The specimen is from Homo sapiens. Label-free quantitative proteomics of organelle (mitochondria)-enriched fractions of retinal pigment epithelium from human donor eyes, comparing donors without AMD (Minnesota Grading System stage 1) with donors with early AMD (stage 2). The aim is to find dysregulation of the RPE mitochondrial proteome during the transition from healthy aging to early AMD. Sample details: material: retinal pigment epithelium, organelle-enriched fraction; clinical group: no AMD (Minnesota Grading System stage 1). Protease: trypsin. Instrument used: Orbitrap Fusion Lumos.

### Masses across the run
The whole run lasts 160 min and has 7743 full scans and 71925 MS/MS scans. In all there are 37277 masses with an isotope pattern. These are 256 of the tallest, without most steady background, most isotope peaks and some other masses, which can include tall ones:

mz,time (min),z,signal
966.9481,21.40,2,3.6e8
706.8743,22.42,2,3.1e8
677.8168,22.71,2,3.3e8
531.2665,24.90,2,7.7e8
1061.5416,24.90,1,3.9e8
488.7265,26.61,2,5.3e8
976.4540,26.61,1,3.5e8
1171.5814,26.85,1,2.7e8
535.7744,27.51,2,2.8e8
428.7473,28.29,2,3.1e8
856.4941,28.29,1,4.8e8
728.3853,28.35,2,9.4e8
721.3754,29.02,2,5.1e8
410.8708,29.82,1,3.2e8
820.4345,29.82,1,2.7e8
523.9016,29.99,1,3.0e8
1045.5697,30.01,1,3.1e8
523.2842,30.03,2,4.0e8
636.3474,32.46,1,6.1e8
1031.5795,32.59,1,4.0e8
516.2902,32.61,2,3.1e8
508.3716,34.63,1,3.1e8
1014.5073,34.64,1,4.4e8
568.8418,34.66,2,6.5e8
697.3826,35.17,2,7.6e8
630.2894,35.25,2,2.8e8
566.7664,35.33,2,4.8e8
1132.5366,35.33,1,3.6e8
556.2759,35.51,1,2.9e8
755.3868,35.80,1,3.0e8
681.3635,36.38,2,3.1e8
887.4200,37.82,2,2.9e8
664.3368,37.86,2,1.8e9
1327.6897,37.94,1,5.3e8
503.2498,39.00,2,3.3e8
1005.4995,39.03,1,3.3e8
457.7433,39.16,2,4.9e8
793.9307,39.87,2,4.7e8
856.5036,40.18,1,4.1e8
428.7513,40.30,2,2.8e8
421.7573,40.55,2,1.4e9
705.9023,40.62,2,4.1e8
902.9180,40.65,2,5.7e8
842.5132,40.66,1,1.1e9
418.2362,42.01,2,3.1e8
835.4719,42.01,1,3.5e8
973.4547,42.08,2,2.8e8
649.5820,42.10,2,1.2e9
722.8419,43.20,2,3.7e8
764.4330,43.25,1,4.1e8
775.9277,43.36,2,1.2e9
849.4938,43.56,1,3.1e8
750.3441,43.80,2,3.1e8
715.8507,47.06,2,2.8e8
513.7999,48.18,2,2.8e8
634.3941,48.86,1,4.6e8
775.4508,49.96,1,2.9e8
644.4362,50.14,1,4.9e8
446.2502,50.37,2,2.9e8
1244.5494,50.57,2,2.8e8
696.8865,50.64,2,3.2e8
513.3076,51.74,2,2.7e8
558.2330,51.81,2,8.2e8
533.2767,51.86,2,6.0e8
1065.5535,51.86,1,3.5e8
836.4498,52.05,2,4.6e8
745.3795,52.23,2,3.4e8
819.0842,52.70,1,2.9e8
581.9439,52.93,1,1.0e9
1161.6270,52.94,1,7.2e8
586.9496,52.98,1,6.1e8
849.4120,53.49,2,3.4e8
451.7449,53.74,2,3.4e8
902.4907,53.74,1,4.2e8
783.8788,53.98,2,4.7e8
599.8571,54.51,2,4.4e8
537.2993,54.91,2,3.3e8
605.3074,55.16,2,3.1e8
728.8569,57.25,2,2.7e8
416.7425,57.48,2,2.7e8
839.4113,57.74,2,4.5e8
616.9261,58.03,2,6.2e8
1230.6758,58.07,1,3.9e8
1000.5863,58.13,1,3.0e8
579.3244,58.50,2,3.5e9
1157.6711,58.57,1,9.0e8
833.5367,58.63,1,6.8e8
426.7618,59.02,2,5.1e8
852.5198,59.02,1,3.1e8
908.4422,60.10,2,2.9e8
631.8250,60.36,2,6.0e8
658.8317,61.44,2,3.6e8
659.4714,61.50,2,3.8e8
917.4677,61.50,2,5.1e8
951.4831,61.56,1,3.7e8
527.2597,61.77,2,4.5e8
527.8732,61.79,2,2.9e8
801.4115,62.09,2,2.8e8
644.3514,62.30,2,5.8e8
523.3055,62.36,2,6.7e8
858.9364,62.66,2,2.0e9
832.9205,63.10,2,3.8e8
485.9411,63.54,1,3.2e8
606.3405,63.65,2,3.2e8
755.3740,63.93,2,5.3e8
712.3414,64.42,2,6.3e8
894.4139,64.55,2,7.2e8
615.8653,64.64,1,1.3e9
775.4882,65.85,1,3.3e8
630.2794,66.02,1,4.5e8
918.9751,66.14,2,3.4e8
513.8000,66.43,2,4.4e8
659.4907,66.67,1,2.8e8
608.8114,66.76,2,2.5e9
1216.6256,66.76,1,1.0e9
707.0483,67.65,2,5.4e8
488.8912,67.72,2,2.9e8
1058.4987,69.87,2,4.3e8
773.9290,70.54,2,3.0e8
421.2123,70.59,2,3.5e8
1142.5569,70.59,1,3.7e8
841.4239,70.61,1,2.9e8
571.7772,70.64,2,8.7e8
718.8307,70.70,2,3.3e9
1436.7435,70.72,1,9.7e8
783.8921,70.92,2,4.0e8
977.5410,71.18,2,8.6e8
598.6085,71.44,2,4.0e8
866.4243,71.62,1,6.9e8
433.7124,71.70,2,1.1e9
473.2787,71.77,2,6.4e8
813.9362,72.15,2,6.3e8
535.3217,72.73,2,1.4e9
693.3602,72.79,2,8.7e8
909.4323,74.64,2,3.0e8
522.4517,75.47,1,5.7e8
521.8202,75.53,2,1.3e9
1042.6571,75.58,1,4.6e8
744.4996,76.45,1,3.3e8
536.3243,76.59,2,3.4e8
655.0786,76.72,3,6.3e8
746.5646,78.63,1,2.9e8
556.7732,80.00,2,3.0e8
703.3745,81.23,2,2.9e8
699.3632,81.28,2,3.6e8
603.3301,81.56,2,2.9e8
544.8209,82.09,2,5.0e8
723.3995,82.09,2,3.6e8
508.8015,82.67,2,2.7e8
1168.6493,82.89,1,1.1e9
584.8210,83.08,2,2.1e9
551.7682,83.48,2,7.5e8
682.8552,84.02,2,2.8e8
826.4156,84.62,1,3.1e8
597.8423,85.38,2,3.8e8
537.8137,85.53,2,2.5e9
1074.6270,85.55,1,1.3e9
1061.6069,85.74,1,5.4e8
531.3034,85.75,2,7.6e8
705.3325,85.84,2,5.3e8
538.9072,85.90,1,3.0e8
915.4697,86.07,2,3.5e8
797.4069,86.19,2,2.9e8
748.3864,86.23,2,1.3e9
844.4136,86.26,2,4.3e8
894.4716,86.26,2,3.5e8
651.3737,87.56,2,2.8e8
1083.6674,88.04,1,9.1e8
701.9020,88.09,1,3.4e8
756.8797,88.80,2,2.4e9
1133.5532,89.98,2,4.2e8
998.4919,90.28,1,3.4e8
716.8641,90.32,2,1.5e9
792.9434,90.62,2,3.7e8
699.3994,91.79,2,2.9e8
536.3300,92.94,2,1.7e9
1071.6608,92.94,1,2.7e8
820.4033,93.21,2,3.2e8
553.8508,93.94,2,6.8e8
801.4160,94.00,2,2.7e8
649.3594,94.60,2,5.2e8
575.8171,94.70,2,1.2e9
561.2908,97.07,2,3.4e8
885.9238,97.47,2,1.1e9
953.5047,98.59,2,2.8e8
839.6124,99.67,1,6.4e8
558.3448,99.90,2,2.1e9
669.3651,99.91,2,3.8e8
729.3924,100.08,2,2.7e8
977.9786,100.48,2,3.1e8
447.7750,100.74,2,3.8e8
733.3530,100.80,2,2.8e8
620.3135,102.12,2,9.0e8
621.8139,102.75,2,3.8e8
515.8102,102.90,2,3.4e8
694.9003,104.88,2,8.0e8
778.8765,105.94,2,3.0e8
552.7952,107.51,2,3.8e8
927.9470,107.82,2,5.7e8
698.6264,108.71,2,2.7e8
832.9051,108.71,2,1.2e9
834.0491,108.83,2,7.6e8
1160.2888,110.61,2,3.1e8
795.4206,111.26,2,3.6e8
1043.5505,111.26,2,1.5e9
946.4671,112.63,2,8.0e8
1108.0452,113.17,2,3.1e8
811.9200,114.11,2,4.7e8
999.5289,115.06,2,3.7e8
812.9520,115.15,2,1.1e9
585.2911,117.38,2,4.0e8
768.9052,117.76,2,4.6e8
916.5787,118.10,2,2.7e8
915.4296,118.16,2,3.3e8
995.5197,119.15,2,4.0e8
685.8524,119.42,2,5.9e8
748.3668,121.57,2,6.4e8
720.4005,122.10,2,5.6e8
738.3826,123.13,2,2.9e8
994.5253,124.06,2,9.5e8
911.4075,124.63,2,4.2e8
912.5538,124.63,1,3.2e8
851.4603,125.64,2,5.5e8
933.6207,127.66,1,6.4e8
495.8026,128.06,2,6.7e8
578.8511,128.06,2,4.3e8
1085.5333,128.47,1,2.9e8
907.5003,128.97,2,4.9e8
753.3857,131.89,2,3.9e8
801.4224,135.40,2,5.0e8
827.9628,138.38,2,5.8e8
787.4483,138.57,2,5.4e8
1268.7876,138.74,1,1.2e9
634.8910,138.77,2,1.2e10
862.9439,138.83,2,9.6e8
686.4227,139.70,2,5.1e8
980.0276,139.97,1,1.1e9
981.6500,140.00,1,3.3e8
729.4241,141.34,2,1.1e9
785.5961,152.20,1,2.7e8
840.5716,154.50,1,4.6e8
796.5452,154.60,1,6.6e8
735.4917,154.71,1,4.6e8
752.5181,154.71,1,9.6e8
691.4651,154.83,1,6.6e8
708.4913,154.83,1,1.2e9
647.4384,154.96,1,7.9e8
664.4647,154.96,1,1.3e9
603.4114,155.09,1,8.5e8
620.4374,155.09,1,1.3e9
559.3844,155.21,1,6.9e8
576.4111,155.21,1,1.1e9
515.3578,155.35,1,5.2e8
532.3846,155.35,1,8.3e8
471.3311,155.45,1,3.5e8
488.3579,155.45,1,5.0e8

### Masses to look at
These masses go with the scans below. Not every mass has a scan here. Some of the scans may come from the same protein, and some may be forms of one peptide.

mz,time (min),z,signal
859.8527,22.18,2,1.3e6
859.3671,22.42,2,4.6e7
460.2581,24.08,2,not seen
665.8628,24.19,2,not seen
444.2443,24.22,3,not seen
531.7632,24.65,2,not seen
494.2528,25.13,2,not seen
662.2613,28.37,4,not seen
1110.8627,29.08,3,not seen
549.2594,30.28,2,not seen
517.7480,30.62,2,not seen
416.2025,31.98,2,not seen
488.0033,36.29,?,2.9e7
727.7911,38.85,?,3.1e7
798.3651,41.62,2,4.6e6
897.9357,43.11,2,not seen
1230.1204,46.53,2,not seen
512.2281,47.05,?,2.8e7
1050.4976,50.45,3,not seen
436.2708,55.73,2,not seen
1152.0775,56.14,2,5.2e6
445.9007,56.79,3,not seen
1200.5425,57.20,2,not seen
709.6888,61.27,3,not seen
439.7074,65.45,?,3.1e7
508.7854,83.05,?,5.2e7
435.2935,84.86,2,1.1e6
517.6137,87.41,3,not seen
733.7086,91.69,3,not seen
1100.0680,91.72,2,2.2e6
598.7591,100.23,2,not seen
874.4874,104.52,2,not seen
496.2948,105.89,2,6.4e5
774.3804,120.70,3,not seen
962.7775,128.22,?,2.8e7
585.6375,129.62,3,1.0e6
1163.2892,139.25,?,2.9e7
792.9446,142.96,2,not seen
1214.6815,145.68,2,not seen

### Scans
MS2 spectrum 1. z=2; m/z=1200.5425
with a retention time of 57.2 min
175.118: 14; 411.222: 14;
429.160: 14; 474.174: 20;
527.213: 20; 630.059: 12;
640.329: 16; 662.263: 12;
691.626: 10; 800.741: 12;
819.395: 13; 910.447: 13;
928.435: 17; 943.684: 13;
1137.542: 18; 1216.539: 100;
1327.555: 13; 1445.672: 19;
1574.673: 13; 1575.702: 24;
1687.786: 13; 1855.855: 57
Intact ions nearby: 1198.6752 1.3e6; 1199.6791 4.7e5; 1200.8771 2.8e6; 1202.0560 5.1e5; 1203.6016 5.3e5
Top candidate: TDDAAAPALETQPQGDEEDIASR (good)
Peak labels: 175.118 [y1], 411.222 [internal-PALE], 474.174 [b5], 527.213 [b6-H2O], 640.329 [internal-PALETQ], 819.395 [y7], 928.435 [y17 2+], 1216.539 [y11], 1327.555 [y12-NH3], 1445.672 [y13], 1574.673 [y14], 1687.786 [y15], 1855.855 [y17]

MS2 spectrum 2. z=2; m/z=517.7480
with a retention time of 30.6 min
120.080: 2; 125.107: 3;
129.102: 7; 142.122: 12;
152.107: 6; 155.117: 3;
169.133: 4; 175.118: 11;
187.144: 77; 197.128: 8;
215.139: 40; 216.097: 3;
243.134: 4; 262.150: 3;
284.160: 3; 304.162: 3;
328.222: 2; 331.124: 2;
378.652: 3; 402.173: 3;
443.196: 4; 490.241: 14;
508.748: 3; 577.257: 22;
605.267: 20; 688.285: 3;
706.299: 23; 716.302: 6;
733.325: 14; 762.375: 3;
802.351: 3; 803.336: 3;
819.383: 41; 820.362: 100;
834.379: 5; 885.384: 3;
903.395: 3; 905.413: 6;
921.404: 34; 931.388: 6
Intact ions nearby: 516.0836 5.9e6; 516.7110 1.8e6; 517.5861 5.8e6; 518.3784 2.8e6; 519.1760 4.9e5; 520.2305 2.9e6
Top candidate: LTSQDWER (firm)
Peak labels: 175.118 [y1], 187.144 [a2], 197.128 [b2-H2O], 215.139 [b2], 216.097 [internal-SQ], 284.160 [b3-H2O], 304.162 [y2], 331.124 [internal-SQD], 402.173 [y6-NH3 2+], 490.241 [y3], 508.748 [p-H2O 2+], 605.267 [y4], 716.302 [y5-NH3], 733.325 [y5], 802.351 [y6-H2O], 803.336 [y6-NH3], 820.362 [y6], 903.395 [y7-H2O], 921.404 [y7]

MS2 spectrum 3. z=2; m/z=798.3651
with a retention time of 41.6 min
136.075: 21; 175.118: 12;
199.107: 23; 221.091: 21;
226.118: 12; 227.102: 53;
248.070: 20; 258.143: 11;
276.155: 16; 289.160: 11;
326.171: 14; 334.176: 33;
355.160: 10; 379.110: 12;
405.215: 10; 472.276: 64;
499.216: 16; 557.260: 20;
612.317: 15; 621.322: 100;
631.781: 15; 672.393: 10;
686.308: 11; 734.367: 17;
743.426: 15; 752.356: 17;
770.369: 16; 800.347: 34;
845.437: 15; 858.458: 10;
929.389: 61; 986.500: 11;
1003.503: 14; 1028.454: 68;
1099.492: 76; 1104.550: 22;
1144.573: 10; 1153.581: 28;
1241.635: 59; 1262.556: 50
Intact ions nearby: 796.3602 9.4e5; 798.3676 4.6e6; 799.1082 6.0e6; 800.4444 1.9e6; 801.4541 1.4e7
Top candidate: YGIYAVENEHMNR (firm)
Peak labels: 136.075 [imm. Y], 175.118 [y1], 221.091 [b2], 289.160 [y2], 334.176 [b3], 405.215 [internal-GIYA], 557.260 [y4], 631.781 [y10 2+], 686.308 [y5], 800.347 [y6], 929.389 [y7], 1028.454 [y8], 1099.492 [y9], 1262.556 [y10]
Another precursor seems to contribute: GAPEPGTQDASIPVEK, charge 2, m/z 798.40; its peaks: 226.118 [b3], 276.155 [y2], 355.160 [b4], 472.276 [y4], 672.393 [y6], 743.426 [y7], 858.458 [y8], 1241.635 [y12]

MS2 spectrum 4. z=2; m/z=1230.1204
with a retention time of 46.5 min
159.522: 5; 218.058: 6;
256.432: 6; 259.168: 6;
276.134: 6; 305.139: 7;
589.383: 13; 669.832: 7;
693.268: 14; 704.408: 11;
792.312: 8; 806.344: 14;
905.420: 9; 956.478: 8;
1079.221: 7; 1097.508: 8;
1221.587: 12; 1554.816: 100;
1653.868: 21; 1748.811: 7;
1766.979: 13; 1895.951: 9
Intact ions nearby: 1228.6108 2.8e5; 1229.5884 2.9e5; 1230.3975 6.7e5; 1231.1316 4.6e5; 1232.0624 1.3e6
Top candidate: GC[Carbamidomethyl]FQAEIVPVTTTVHDDKGTKR (good)
Peak labels: 218.058 [b2], 276.134 [internal-FQ], 589.383 [y5], 693.268 [b6], 704.408 [y6], 806.344 [b7], 905.420 [b8], 956.478 [y8], 1221.587 [p-NH3 2+], 1554.816 [y14], 1653.868 [y15], 1766.979 [y16]

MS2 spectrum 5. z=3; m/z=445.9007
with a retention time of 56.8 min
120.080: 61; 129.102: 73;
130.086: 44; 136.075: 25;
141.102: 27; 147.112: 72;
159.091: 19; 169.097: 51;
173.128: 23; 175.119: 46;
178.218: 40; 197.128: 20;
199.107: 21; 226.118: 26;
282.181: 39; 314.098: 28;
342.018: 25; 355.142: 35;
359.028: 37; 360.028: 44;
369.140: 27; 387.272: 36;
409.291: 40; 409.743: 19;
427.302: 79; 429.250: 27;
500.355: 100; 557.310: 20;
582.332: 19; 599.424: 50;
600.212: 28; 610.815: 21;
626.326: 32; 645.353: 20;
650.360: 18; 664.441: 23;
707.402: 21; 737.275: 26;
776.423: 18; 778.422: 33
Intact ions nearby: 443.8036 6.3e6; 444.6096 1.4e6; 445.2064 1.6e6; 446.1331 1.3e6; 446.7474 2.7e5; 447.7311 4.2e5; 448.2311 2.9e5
Top candidate: PEEEDHVLVLR (firm)
Peak labels: 175.119 [y1], 199.107 [a2], 369.140 [b6 2+], 387.272 [y3], 500.355 [y4], 599.424 [y5], 600.212 [b5], 610.815 [y10-H2O 2+], 737.275 [b6]

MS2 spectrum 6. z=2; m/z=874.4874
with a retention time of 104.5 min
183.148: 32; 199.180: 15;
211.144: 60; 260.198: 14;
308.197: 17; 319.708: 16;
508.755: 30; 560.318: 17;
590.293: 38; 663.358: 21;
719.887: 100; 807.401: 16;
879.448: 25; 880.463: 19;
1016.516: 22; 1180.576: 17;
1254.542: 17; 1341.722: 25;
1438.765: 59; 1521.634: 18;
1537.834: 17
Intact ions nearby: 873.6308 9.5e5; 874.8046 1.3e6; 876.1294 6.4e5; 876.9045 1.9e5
Top candidate: LPVPPLQQSLDHYLK (good)
Peak labels: 183.148 [a2], 211.144 [b2], 260.198 [y2], 308.197 [internal-PPL], 560.318 [y4], 663.358 [b12 2+], 719.887 [y12 2+], 1341.722 [y11], 1438.765 [y12], 1537.834 [y13]

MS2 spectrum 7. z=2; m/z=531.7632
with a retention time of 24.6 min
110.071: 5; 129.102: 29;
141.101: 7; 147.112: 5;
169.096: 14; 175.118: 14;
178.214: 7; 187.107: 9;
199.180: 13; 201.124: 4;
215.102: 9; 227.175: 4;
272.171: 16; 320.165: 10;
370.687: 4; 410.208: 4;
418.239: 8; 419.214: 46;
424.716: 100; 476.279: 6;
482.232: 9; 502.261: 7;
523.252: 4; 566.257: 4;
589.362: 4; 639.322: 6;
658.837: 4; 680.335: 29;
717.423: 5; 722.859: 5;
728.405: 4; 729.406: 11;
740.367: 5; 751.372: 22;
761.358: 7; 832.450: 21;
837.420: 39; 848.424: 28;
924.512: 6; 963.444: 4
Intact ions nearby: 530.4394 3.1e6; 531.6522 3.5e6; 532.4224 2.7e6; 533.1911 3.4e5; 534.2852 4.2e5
Top candidate: VDPAFDKDR (firm)
Peak labels: 141.101 [internal-PA-CO], 169.096 [internal-PA], 175.118 [y1], 187.107 [a2], 215.102 [b2], 418.239 [y3], 424.716 [y7 2+], 482.232 [y8 2+], 523.252 [p-NH3 2+], 680.335 [y5], 751.372 [y6], 848.424 [y7], 963.444 [y8]

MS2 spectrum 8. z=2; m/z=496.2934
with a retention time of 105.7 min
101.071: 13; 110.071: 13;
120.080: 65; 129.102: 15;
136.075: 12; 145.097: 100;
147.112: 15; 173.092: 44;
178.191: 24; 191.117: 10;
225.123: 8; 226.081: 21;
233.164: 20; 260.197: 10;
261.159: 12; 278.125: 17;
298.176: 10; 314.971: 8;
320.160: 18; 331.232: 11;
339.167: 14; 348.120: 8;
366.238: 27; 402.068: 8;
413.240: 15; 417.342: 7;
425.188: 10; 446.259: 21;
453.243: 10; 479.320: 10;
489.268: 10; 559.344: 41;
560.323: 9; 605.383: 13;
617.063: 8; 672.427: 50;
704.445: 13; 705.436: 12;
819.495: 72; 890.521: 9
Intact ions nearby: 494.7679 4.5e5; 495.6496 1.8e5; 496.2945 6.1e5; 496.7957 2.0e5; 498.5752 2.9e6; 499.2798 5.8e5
Top candidate: TAFILGSGLL (good)
Peak labels: 120.080 [imm. F], 145.097 [a2], 173.092 [b2], 233.164 [internal-FI-CO], 261.159 [internal-FI], 320.160 [b3], 446.259 [y5], 559.344 [y6], 672.427 [y7], 819.495 [y8]

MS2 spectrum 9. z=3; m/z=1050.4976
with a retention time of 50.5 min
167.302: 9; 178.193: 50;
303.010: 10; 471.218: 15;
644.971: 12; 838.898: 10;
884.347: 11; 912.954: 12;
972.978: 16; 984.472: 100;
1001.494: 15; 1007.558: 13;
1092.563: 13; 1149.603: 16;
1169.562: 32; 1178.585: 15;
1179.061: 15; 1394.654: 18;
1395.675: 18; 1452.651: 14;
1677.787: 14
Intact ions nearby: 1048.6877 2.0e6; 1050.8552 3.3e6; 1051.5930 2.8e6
Top candidate: no peptide assigned

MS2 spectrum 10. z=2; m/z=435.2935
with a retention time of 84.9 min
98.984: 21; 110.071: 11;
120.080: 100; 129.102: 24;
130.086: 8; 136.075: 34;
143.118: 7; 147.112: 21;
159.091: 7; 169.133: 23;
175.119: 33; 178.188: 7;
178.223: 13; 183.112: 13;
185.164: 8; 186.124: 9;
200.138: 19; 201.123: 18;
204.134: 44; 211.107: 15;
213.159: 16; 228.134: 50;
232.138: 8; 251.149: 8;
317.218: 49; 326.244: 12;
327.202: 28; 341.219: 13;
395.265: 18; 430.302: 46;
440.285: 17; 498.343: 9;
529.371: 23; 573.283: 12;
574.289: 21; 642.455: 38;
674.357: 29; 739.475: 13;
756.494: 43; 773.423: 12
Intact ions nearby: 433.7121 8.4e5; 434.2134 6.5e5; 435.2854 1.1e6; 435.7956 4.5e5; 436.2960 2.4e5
Top candidate: INLVILGK (firm)
Peak labels: 129.102 [y1-H2O], 130.086 [y1-NH3], 147.112 [y1], 185.164 [internal-LV-CO], 186.124 [y2-H2O], 200.138 [a2], 204.134 [y2], 211.107 [b2-NH3], 213.159 [internal-LV], 228.134 [b2], 317.218 [y3], 326.244 [internal-LVI], 327.202 [internal-NLV], 341.219 [b3], 430.302 [y4], 440.285 [b4], 529.371 [y5], 642.455 [y6], 739.475 [y7-NH3], 756.494 [y7]

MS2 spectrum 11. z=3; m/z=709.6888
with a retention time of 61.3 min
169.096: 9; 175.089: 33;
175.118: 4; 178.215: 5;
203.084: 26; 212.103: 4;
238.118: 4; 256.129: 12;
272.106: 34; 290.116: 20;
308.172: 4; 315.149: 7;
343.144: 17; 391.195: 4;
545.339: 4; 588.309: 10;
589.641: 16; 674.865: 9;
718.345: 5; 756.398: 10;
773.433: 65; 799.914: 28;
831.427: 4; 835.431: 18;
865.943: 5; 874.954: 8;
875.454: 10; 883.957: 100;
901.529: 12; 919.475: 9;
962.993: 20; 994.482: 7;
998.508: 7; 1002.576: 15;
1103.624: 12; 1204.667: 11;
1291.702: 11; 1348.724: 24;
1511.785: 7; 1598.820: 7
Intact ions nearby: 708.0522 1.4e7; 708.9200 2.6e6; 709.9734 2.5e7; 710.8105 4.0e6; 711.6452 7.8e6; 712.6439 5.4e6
Top candidate: MASAPASYGSTTTKPMGLLSR (firm)
Peak labels: 169.096 [internal-AP], 175.089 [a2], 175.118 [y1], 203.084 [b2], 238.118 [internal-SAP-H2O], 256.129 [internal-SAP], 272.106 [b3-H2O], 290.116 [b3], 343.144 [b4-H2O], 545.339 [y5], 674.865 [y13 2+], 756.398 [y14 2+], 773.433 [y7], 799.914 [y15 2+], 835.431 [y16 2+], 874.954 [y17-H2O 2+], 875.454 [y17-H2O 2+ 13C], 883.957 [y17 2+], 901.529 [y8], 919.475 [y18 2+], 962.993 [y19 2+], 998.508 [y20 2+], 1002.576 [y9], 1103.624 [y10], 1204.667 [y11], 1291.702 [y12], 1348.724 [y13], 1511.785 [y14], 1598.820 [y15]

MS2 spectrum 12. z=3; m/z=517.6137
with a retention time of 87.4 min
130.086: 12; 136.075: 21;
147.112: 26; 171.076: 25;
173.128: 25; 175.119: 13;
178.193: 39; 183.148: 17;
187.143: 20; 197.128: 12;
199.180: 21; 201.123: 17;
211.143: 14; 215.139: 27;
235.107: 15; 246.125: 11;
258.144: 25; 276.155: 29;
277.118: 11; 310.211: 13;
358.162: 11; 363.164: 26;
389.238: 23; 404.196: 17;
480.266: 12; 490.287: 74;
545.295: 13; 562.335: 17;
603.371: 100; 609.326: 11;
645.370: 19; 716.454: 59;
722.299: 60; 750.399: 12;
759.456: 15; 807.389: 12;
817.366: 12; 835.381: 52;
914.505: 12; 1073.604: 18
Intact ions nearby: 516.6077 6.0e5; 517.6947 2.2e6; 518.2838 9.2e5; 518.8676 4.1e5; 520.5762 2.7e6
Top candidate: FDSKDEILLTLEK (firm)
Peak labels: 130.086 [y1-NH3], 147.112 [y1], 187.143 [internal-LT-CO], 197.128 [internal-LT-H2O], 215.139 [internal-LT], 235.107 [a2], 258.144 [y2-H2O], 276.155 [y2], 358.162 [internal-DEI], 389.238 [y3], 490.287 [y4], 603.371 [y5], 716.454 [y6], 722.299 [b6], 807.389 [a7], 817.366 [b7-H2O], 835.381 [b7], 1073.604 [y9]

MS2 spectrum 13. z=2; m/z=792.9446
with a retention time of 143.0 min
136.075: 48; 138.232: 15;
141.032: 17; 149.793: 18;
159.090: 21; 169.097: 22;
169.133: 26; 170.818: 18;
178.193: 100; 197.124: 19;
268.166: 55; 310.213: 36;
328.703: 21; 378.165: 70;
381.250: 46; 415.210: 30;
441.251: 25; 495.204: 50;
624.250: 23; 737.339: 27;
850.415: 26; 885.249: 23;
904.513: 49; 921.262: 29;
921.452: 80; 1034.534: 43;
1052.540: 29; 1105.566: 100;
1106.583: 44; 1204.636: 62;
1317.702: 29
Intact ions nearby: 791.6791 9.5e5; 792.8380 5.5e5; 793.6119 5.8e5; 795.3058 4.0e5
Top candidate: APVLVALALIEC[Carbamidomethyl]GMK (firm)
Peak labels: 169.097 [b2], 268.166 [b3], 310.213 [internal-PVL], 381.250 [b4], 495.204 [y4], 624.250 [y5], 737.339 [y6], 850.415 [y7], 921.452 [y8], 1034.534 [y9], 1105.566 [y10], 1204.636 [y11], 1317.702 [y12]

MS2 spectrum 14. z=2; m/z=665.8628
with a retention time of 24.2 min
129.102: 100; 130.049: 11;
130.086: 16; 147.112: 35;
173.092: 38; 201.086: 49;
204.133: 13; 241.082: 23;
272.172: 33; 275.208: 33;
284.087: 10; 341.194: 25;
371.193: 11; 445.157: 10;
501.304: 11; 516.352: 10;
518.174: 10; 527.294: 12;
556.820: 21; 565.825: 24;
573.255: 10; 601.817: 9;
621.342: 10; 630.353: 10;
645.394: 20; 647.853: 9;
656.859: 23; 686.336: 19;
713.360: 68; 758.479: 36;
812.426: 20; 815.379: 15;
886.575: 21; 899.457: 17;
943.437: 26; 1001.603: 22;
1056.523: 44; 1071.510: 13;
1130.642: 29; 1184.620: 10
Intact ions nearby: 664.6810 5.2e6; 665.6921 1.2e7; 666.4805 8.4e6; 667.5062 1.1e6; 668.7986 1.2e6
Top candidate: AEEDKLEQIKK (firm)
Peak labels: 129.102 [y1-H2O], 130.086 [y1-NH3], 147.112 [y1], 173.092 [a2], 201.086 [b2], 275.208 [y2], 371.193 [internal-LEQ], 445.157 [b4], 501.304 [y8 2+], 516.352 [y4], 556.820 [y9-H2O 2+], 565.825 [y9 2+], 573.255 [b5], 621.342 [y10-H2O 2+], 630.353 [y10 2+], 645.394 [y5], 656.859 [p-H2O 2+], 686.336 [b6], 758.479 [y6], 815.379 [b7], 886.575 [y7], 943.437 [b8], 1001.603 [y8], 1056.523 [b9], 1130.642 [y9], 1184.620 [b10]

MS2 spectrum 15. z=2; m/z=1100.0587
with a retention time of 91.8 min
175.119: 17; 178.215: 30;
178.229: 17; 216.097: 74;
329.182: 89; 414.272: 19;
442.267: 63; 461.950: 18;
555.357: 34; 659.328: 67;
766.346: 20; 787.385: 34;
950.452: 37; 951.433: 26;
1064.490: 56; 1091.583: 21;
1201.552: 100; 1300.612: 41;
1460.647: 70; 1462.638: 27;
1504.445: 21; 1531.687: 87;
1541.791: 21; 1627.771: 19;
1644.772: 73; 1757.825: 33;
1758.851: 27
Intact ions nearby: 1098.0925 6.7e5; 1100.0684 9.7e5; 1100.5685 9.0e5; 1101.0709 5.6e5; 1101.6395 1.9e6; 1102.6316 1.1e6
Top candidate: SQLLLLAC[Carbamidomethyl]VHNYQPC[Carbamidomethyl]VQR (firm)
Peak labels: 175.119 [y1], 216.097 [b2], 329.182 [b3], 414.272 [a4], 442.267 [b4], 555.357 [b5], 659.328 [y5], 766.346 [y12 2+], 787.385 [y6], 950.452 [y7], 1064.490 [y8], 1201.552 [y9], 1300.612 [y10], 1460.647 [y11], 1531.687 [y12], 1644.772 [y13]

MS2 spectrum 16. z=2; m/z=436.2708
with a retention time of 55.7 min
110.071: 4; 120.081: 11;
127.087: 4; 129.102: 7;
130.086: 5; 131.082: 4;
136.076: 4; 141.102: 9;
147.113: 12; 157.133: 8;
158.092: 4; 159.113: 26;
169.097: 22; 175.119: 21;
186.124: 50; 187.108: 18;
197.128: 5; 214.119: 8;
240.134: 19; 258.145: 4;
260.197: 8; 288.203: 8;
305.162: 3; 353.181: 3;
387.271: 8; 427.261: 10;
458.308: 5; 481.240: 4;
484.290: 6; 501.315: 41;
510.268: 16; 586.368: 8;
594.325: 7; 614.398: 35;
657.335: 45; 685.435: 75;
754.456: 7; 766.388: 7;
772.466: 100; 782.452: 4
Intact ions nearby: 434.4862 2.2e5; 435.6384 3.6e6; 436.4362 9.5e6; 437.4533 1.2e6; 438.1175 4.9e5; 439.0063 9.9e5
Top candidate: VSALNVLR (firm)
Peak labels: 158.092 [y1-NH3], 159.113 [a2], 169.097 [b2-H2O], 175.119 [y1], 186.124 [internal-NV-CO], 187.108 [b2], 214.119 [internal-NV], 240.134 [b3-H2O], 258.145 [b3], 288.203 [y2], 387.271 [y3], 484.290 [y4-NH3], 501.315 [y4], 614.398 [y5], 685.435 [y6], 754.456 [y7-H2O], 772.466 [y7]

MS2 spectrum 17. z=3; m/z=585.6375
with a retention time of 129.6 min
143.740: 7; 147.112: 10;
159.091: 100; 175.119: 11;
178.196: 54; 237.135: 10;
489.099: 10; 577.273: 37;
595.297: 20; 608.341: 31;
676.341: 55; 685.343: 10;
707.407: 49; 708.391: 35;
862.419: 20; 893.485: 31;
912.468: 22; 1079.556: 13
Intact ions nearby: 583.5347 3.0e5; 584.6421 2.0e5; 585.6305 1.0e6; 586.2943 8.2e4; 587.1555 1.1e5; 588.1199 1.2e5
Top candidate: VHGDPAVWWVSQFVK (firm)
Peak labels: 147.112 [y1], 159.091 [imm. W], 237.135 [b2], 577.273 [b6], 608.341 [y5], 676.341 [b7], 707.407 [y6], 862.419 [b8], 893.485 [y7], 1079.556 [y8]

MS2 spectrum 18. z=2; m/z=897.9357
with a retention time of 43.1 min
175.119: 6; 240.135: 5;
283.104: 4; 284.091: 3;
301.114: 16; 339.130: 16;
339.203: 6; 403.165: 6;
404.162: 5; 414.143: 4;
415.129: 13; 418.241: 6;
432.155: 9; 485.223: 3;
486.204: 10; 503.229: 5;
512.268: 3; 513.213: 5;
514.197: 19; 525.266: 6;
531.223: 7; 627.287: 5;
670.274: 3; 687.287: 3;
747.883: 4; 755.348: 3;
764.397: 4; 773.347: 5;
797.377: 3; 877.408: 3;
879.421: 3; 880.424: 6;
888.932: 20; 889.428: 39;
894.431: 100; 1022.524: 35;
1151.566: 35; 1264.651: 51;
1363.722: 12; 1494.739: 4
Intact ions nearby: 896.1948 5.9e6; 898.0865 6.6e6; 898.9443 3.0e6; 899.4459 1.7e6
Top candidate: QGDMVLEKPYSEATAR (firm)
Peak labels: 175.119 [y1], 283.104 [b3-H2O], 284.091 [b3-NH3], 301.114 [b3], 403.165 [internal-GDMV], 404.162 [a4], 414.143 [b4-H2O], 415.129 [b4-NH3], 418.241 [y4], 432.155 [b4], 503.229 [a5], 513.213 [b5-H2O], 514.197 [b5-NH3], 531.223 [b5], 747.883 [y13 2+], 773.347 [b7], 797.377 [y7], 877.408 [y8-NH3], 888.932 [p-H2O 2+], 889.428 [p-NH3 2+], 894.431 [y8], 1022.524 [y9], 1151.566 [y10], 1264.651 [y11], 1363.722 [y12]

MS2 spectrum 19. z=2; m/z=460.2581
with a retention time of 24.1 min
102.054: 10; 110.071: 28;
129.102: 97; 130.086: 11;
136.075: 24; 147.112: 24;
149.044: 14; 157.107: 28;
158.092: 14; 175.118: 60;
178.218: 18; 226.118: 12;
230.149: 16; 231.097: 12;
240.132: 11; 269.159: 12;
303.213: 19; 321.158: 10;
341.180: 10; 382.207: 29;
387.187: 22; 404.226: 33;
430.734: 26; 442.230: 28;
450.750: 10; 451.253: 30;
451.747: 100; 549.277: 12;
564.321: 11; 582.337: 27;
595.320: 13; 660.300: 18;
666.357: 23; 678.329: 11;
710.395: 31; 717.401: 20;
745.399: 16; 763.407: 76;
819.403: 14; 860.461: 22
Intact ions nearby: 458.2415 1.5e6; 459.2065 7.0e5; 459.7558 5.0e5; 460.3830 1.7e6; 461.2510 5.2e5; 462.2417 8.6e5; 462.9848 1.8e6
Top candidate: RPAGISYR (firm)
Peak labels: 136.075 [imm. Y], 157.107 [y1-H2O], 158.092 [y1-NH3], 175.118 [y1], 226.118 [internal-PAG], 321.158 [y2-NH3], 382.207 [y7 2+], 451.253 [p-H2O 2+], 451.747 [p-NH3 2+], 564.321 [b6-H2O], 582.337 [b6], 595.320 [y5], 666.357 [y6], 717.401 [a7], 745.399 [b7], 763.407 [y7]

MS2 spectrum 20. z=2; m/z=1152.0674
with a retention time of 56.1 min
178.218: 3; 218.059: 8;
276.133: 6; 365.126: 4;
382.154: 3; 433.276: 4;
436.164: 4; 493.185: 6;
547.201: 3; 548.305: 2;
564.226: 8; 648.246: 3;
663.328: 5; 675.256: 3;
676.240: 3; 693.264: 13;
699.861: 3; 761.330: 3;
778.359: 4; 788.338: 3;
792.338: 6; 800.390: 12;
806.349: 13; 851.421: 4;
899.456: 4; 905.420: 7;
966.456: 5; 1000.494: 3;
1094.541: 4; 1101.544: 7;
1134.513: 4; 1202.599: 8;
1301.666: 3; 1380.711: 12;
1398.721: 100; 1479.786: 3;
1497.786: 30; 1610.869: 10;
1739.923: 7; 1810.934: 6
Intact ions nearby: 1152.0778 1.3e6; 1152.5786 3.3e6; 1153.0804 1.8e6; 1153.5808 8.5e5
Relative to scan 4, the neutral mass is about 156.11 Da lighter. The peaks in common include that scan's b2, b6, b7 and b8. Shifted by that mass: scan 4's y5 to 433.276 (y4 here), y6 to 548.305 (y5 here), y8 to 800.390 (y7 here), y14 to 1398.721 (y13 here), y15 to 1497.786 (y14 here).
Top candidate: GC[Carbamidomethyl]FQAEIVPVTTTVHDDKGTK (firm)
Peak labels: 218.059 [b2], 276.133 [internal-FQ], 365.126 [b3], 433.276 [y4], 436.164 [internal-C[Carbamidomethyl]FQ], 493.185 [b4], 547.201 [b5-NH3], 548.305 [y5], 564.226 [b5], 663.328 [y6], 675.256 [b6-H2O], 676.240 [b6-NH3], 693.264 [b6], 699.861 [y13 2+], 778.359 [a7], 788.338 [b7-H2O], 800.390 [y7], 806.349 [b7], 899.456 [y8], 905.420 [b8], 1000.494 [y9], 1101.544 [b10], 1202.599 [b11], 1301.666 [y12], 1380.711 [y13-H2O], 1398.721 [y13], 1479.786 [y14-H2O], 1497.786 [y14], 1610.869 [y15], 1739.923 [y16], 1810.934 [y17]

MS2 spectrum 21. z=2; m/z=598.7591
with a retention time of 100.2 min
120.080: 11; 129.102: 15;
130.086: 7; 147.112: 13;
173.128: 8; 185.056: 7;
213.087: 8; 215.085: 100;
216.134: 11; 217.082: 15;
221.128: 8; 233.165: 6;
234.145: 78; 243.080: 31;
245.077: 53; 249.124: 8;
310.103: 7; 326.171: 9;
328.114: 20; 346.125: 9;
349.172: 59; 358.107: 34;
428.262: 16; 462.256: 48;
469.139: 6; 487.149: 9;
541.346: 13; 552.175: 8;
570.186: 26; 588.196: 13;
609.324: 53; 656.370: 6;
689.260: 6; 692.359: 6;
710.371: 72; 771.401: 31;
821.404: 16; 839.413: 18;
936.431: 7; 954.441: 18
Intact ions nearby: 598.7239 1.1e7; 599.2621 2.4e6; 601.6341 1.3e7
Top candidate: C[Pyro-carbamidomethyl]VDETFLDSK (fair)
Peak labels: 120.080 [imm. F], 129.102 [y1-H2O], 130.086 [y1-NH3], 147.112 [y1], 215.085 [a2], 216.134 [y2-H2O], 217.082 [internal-DE-CO], 221.128 [internal-TF-CO], 234.145 [y2], 243.080 [b2], 245.077 [internal-DE], 249.124 [internal-TF], 328.114 [internal-DET-H2O], 346.125 [internal-DET], 349.172 [y3], 358.107 [b3], 462.256 [y4], 469.139 [b4-H2O], 487.149 [b4], 570.186 [b5-H2O], 588.196 [b5], 609.324 [y5], 692.359 [y6-H2O], 710.371 [y6], 821.404 [y7-H2O], 839.413 [y7], 936.431 [y8-H2O], 954.441 [y8]

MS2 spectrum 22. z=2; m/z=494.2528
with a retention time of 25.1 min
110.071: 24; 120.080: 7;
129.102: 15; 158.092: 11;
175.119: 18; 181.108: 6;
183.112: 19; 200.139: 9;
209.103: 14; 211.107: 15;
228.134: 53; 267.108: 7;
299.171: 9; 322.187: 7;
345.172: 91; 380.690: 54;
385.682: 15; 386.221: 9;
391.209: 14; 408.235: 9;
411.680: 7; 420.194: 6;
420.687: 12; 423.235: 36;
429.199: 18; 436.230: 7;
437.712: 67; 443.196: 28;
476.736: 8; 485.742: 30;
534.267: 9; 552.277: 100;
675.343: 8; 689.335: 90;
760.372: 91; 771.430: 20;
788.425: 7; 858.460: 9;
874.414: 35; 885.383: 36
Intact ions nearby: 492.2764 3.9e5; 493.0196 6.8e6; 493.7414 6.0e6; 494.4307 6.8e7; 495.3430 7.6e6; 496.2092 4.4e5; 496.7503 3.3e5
Top candidate: LNAHETFR (firm)
Peak labels: 110.071 [imm. H], 120.080 [imm. F], 158.092 [y1-NH3], 175.119 [y1], 181.108 [internal-AH-CO], 200.139 [a2], 209.103 [internal-AH], 211.107 [b2-NH3], 228.134 [b2], 267.108 [internal-HE], 299.171 [b3], 322.187 [y2], 345.172 [y5 2+], 380.690 [y6 2+], 408.235 [a4], 423.235 [y3], 429.199 [y7-NH3 2+], 436.230 [b4], 437.712 [y7 2+], 485.742 [p-NH3 2+], 534.267 [y4-H2O], 552.277 [y4], 689.335 [y5], 760.372 [y6], 874.414 [y7]

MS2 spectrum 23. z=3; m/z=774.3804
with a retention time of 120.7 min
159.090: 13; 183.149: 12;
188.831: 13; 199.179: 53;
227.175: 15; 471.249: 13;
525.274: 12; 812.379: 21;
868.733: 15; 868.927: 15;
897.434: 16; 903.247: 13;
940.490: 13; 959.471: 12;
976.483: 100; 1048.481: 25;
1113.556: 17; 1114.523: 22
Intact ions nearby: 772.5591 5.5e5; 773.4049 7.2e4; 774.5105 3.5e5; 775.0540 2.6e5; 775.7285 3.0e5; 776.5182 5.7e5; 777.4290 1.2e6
Top candidate: LIDWGLAEFYHPAQEYNVR (good)
Peak labels: 159.090 [imm. W], 199.179 [a2], 227.175 [b2], 812.379 [y13 2+], 868.927 [y14 2+], 897.434 [y15 2+], 976.483 [y8]

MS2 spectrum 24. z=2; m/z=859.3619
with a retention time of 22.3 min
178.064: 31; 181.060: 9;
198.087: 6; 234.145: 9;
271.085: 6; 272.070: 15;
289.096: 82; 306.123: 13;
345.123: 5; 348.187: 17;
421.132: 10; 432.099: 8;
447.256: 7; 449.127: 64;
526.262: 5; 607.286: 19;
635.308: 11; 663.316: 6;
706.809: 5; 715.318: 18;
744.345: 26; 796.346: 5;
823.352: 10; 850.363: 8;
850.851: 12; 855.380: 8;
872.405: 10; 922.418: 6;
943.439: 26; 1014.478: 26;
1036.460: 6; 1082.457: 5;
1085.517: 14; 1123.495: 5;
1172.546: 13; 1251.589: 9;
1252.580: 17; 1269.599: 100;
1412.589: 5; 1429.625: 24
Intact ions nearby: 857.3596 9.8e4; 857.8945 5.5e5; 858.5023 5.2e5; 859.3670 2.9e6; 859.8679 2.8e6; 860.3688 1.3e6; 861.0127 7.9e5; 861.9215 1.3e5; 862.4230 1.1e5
Top candidate: C[Carbamidomethyl]QC[Carbamidomethyl]PSAAAQHC[Carbamidomethyl]VNSK (firm)
Peak labels: 234.145 [y2], 271.085 [b2-H2O], 272.070 [b2-NH3], 289.096 [b2], 345.123 [internal-C[Carbamidomethyl]PS], 348.187 [y3], 421.132 [a3], 432.099 [b3-NH3], 447.256 [y4], 449.127 [b3], 526.262 [internal-PSAAAQ], 607.286 [y5], 635.308 [y12 2+], 706.809 [y13-NH3 2+], 715.318 [y13 2+], 744.345 [y6], 850.363 [p-H2O 2+], 850.851 [p-NH3 2+], 855.380 [y7-NH3], 872.405 [y7], 943.439 [y8], 1014.478 [y9], 1085.517 [y10], 1172.546 [y11], 1251.589 [y12-H2O], 1252.580 [y12-NH3], 1269.599 [y12], 1429.625 [y13]

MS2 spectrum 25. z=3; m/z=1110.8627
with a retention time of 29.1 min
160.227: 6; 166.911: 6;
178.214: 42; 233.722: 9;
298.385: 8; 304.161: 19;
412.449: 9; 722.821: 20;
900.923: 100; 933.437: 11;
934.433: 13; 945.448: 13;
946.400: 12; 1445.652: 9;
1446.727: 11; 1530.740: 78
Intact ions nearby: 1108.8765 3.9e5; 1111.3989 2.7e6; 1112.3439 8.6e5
Top candidate: no confident match

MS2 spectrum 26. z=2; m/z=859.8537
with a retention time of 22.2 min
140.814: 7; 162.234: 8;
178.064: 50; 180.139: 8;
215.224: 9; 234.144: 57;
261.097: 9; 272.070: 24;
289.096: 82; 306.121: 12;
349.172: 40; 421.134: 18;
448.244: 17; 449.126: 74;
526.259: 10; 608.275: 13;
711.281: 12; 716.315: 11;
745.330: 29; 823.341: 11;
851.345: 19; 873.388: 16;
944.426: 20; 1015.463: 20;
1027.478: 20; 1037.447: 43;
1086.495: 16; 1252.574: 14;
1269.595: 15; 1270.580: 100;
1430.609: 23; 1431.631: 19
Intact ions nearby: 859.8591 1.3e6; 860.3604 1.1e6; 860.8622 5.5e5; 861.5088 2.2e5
Relative to scan 24, this peptide measures about 0.98 Da heavier. Recurring here: scan 24's b2, b3 and y2. Moved by the same mass: scan 24's y3 to 349.172, y4 to 448.244, y5 to 608.275, y6 to 745.330, y7 to 873.388.
Top candidate: C[Carbamidomethyl]QC[Carbamidomethyl]PSAAAQHC[Carbamidomethyl]VN[Deamidated]SK (firm)
Peak labels: 234.144 [y2], 261.097 [a2], 272.070 [b2-NH3], 289.096 [b2], 349.172 [y3], 421.134 [a3], 448.244 [y4], 449.126 [b3], 526.259 [internal-PSAAAQ], 608.275 [y5], 745.330 [y6], 851.345 [p-NH3 2+], 873.388 [y7], 944.426 [y8], 1015.463 [y9], 1086.495 [y10], 1252.574 [y12-H2O], 1270.580 [y12], 1430.609 [y13]

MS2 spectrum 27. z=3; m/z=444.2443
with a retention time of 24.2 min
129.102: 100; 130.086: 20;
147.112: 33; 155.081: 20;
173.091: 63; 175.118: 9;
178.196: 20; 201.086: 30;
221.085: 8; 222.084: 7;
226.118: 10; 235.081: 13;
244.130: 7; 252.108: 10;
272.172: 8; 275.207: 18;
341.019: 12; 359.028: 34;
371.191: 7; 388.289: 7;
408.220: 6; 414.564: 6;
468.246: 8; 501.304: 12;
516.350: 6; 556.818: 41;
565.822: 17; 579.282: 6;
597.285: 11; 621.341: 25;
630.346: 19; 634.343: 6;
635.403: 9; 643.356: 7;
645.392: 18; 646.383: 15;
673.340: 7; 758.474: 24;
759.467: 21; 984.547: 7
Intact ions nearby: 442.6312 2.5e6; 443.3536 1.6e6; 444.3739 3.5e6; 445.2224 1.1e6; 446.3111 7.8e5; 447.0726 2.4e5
The same neutral mass as scan 14, at another charge and at about the same time. The peaks in common include scan 14's y1, y2, y4, y5, y6, y8 2+, y9 2+ and y10 2+.
Top candidate: AEEDKLEQIKK (firm)
Peak labels: 129.102 [y1-H2O], 130.086 [y1-NH3], 147.112 [y1], 173.091 [a2], 201.086 [b2], 244.130 [internal-DK], 275.207 [y2], 371.191 [internal-LEQ], 388.289 [y3], 501.304 [y8 2+], 516.350 [y4], 556.818 [y9-H2O 2+], 565.822 [y9 2+], 621.341 [y10-H2O 2+], 630.346 [y10 2+], 645.392 [y5], 758.474 [y6]

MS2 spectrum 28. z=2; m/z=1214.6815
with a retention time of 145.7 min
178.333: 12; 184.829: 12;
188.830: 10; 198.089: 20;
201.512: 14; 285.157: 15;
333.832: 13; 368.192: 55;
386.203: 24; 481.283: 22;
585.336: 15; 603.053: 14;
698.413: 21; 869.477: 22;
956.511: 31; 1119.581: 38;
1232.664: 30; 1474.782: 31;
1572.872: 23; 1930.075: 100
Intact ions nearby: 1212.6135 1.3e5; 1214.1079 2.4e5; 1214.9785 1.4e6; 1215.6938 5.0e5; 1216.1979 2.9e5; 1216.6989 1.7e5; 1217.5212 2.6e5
Top candidate: GLNTIPLFVQLLYSPIENIQR (good)
Peak labels: 285.157 [b3], 368.192 [b4-H2O], 386.203 [b4], 481.283 [b5-H2O], 585.336 [internal-PLFVQ], 869.477 [y7], 956.511 [y8], 1119.581 [y9], 1232.664 [y10], 1572.872 [y13], 1930.075 [y16]

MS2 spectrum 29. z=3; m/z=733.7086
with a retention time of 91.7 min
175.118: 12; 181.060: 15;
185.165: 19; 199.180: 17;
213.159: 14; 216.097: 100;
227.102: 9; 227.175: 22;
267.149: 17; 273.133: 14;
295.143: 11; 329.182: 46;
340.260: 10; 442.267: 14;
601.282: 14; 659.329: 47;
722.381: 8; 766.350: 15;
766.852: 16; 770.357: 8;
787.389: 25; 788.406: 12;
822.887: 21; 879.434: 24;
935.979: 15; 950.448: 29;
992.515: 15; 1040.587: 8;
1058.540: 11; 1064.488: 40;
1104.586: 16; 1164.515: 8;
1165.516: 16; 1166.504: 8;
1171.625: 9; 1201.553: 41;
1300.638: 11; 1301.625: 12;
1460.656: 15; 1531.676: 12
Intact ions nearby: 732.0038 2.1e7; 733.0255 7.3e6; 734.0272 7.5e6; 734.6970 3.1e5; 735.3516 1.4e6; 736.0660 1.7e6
Same neutral mass as scan 15, at another charge and at about the same time. The peaks in common include that scan's y6, y7, y8, y9, y10, y11, y12 and y12 2+.
Top candidate: SQLLLLAC[Carbamidomethyl]VHNYQPC[Carbamidomethyl]VQR (firm)
Peak labels: 175.118 [y1], 199.180 [internal-LL-CO], 216.097 [b2], 227.175 [internal-LL], 273.133 [y4-NH3 2+], 329.182 [b3], 340.260 [internal-LLL], 442.267 [b4], 601.282 [y9 2+], 659.329 [y5], 766.350 [y12 2+], 766.852 [y12 2+ 13C], 770.357 [y6-NH3], 787.389 [y6], 822.887 [y13 2+], 879.434 [y14 2+], 935.979 [y15 2+], 950.448 [y7], 992.515 [y16 2+], 1064.488 [y8], 1201.553 [y9], 1300.638 [y10], 1460.656 [y11], 1531.676 [y12]

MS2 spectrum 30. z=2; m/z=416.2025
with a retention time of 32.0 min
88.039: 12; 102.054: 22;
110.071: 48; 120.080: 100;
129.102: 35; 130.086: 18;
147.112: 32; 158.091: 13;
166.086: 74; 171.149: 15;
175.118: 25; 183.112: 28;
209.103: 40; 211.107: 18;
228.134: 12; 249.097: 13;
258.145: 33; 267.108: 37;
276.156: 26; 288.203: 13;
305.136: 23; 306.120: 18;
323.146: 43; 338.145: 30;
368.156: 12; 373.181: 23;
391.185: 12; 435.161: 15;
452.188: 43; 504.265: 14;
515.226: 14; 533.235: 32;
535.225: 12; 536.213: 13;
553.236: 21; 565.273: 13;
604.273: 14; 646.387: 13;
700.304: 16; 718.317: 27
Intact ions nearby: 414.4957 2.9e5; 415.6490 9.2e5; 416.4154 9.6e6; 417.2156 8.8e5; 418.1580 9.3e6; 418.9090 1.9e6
Compared with scan 22, this peptide measures about 156.10 Da lighter. The peaks in common include scan 22's b2. Shifted by that mass: scan 22's y2 to 166.086 (y1 here), y5 to 533.235 (y4 here), y6 to 604.273 (y5 here), y7 to 718.317 (y6 here).
Top candidate: LNAHETF (firm)
Peak labels: 102.054 [imm. E], 110.071 [imm. H], 120.080 [imm. F], 166.086 [y1], 211.107 [b2-NH3], 228.134 [b2], 323.146 [internal-NAH], 338.145 [internal-AHE], 368.156 [internal-HET], 452.188 [internal-NAHE], 515.226 [y4-H2O], 533.235 [y4], 565.273 [b5], 604.273 [y5], 700.304 [y6-H2O], 718.317 [y6]

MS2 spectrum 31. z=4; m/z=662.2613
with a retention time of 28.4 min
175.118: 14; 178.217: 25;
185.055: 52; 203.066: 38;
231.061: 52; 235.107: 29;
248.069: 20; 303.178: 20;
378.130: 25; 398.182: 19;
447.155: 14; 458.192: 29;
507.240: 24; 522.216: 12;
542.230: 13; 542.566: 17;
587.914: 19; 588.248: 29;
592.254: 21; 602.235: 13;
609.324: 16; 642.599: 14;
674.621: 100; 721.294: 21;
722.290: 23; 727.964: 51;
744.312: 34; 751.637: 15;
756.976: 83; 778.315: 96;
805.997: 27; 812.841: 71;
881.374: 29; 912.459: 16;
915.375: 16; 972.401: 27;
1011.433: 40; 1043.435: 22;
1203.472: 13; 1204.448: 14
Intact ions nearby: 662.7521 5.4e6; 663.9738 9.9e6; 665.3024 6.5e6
Top candidate: DDFSC[Carbamidomethyl]PYHHGNLC[Carbamidomethyl]AGHGEC[Carbamidomethyl]EAGR (firm)
Peak labels: 175.118 [y1], 203.066 [a2], 231.061 [b2], 235.107 [internal-FS], 248.069 [internal-SC[Carbamidomethyl]], 303.178 [y3], 378.130 [b3], 398.182 [internal-PYH], 447.155 [b4-H2O], 458.192 [y8 2+], 522.216 [y10 2+], 542.230 [y15 3+], 542.566 [y15 3+ 13C], 587.914 [y16 3+], 588.248 [y16 3+ 13C], 592.254 [y5], 602.235 [y11 2+], 674.621 [y18 3+], 721.294 [y6], 722.290 [b12 2+], 727.964 [y19 3+], 744.312 [y14 2+], 756.976 [y20 3+], 778.315 [y7], 805.997 [y21 3+], 812.841 [y15 2+], 881.374 [y16 2+], 915.375 [y8], 972.401 [y9], 1011.433 [y18 2+], 1043.435 [y10], 1203.472 [y11]

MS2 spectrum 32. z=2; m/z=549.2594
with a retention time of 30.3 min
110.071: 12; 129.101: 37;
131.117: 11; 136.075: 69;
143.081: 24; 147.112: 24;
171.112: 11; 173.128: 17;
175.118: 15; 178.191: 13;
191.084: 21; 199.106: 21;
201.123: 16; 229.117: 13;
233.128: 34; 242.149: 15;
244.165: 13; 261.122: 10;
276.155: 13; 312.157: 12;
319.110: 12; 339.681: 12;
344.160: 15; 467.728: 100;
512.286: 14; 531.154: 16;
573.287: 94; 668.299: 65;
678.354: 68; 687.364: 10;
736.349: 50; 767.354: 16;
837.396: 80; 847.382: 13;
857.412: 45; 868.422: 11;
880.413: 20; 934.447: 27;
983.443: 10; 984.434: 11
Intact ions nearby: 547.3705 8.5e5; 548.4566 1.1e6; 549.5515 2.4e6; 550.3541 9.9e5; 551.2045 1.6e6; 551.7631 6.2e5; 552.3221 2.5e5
Top candidate: YPTYPEAEK (firm)
Peak labels: 129.101 [y1-H2O], 136.075 [imm. Y], 147.112 [y1], 171.112 [internal-PT-CO], 199.106 [internal-PT], 233.128 [a2], 261.122 [b2], 276.155 [y2], 344.160 [b3-H2O], 467.728 [y8 2+], 573.287 [y5], 736.349 [y6], 837.396 [y7], 934.447 [y8]

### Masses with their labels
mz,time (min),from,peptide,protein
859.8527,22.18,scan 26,C[Carbamidomethyl]QC[Carbamidomethyl]PSAAAQHC[Carbamidomethyl]VN[Deamidated]SK,ITGB8
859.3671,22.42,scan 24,C[Carbamidomethyl]QC[Carbamidomethyl]PSAAAQHC[Carbamidomethyl]VNSK,ITGB8
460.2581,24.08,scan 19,RPAGISYR,TPCN1
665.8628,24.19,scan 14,AEEDKLEQIKK,P4HA1
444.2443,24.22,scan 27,AEEDKLEQIKK,P4HA1
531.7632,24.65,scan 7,VDPAFDKDR,TIMM44
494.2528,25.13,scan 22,LNAHETFR,ITGB8
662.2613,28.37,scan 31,DDFSC[Carbamidomethyl]PYHHGNLC[Carbamidomethyl]AGHGEC[Carbamidomethyl]EAGR,ITGB8
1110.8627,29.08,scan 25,unassigned,-
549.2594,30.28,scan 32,YPTYPEAEK,FUT8
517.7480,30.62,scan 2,LTSQDWER,ALG2
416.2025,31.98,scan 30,LNAHETF,ITGB8
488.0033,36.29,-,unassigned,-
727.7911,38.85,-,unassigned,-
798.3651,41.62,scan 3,YGIYAVENEHMNR,VTI1B
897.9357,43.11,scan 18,QGDMVLEKPYSEATAR,AFG3L2
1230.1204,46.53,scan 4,GC[Carbamidomethyl]FQAEIVPVTTTVHDDKGTKR,ACAA1
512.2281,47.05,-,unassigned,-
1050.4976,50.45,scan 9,unassigned,-
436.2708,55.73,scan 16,VSALNVLR,SLC25A12
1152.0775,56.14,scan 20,GC[Carbamidomethyl]FQAEIVPVTTTVHDDKGTK,ACAA1
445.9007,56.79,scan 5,PEEEDHVLVLR,P4HB
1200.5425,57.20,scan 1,TDDAAAPALETQPQGDEEDIASR,SMOC2
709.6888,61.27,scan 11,MASAPASYGSTTTKPMGLLSR,SCFD1
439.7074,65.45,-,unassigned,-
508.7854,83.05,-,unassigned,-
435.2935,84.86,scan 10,INLVILGK,ARHGAP35
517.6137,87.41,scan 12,FDSKDEILLTLEK,PMPCA
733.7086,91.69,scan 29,SQLLLLAC[Carbamidomethyl]VHNYQPC[Carbamidomethyl]VQR,ERAP1
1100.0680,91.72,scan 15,SQLLLLAC[Carbamidomethyl]VHNYQPC[Carbamidomethyl]VQR,ERAP1
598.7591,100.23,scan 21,C[Pyro-carbamidomethyl]VDETFLDSK (uncertain),"ITGB8, if the peptide is right"
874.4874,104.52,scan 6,LPVPPLQQSLDHYLK,CRAT
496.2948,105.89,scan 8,TAFILGSGLL,FAXDC2
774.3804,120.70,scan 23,LIDWGLAEFYHPAQEYNVR,CSNK2A2
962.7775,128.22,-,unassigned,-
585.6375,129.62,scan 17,VHGDPAVWWVSQFVK,FUT8
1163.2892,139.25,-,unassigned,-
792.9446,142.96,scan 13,APVLVALALIEC[Carbamidomethyl]GMK,PTP4A2
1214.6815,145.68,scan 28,GLNTIPLFVQLLYSPIENIQR,CTNNB1

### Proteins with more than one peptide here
- Scans 4 and 20: 2 peptides of 3-ketoacyl-CoA thiolase, peroxisomal (ACAA1, P09110). These scans cover residues 217-238 of its 424 residues.
- Scans 17 and 32: 2 peptides of Alpha-(1,6)-fucosyltransferase (FUT8, Q9BYC5). These scans cover residues 319-333 and 567-575 of its 575 residues.
- Scans 22, 24, 26, 30 and 31: 4 peptides of Integrin beta-8 (ITGB8, P26012). These scans cover residues 549-571, 583-597 and 759-766 of its 769 residues. Scan 21 may belong here too.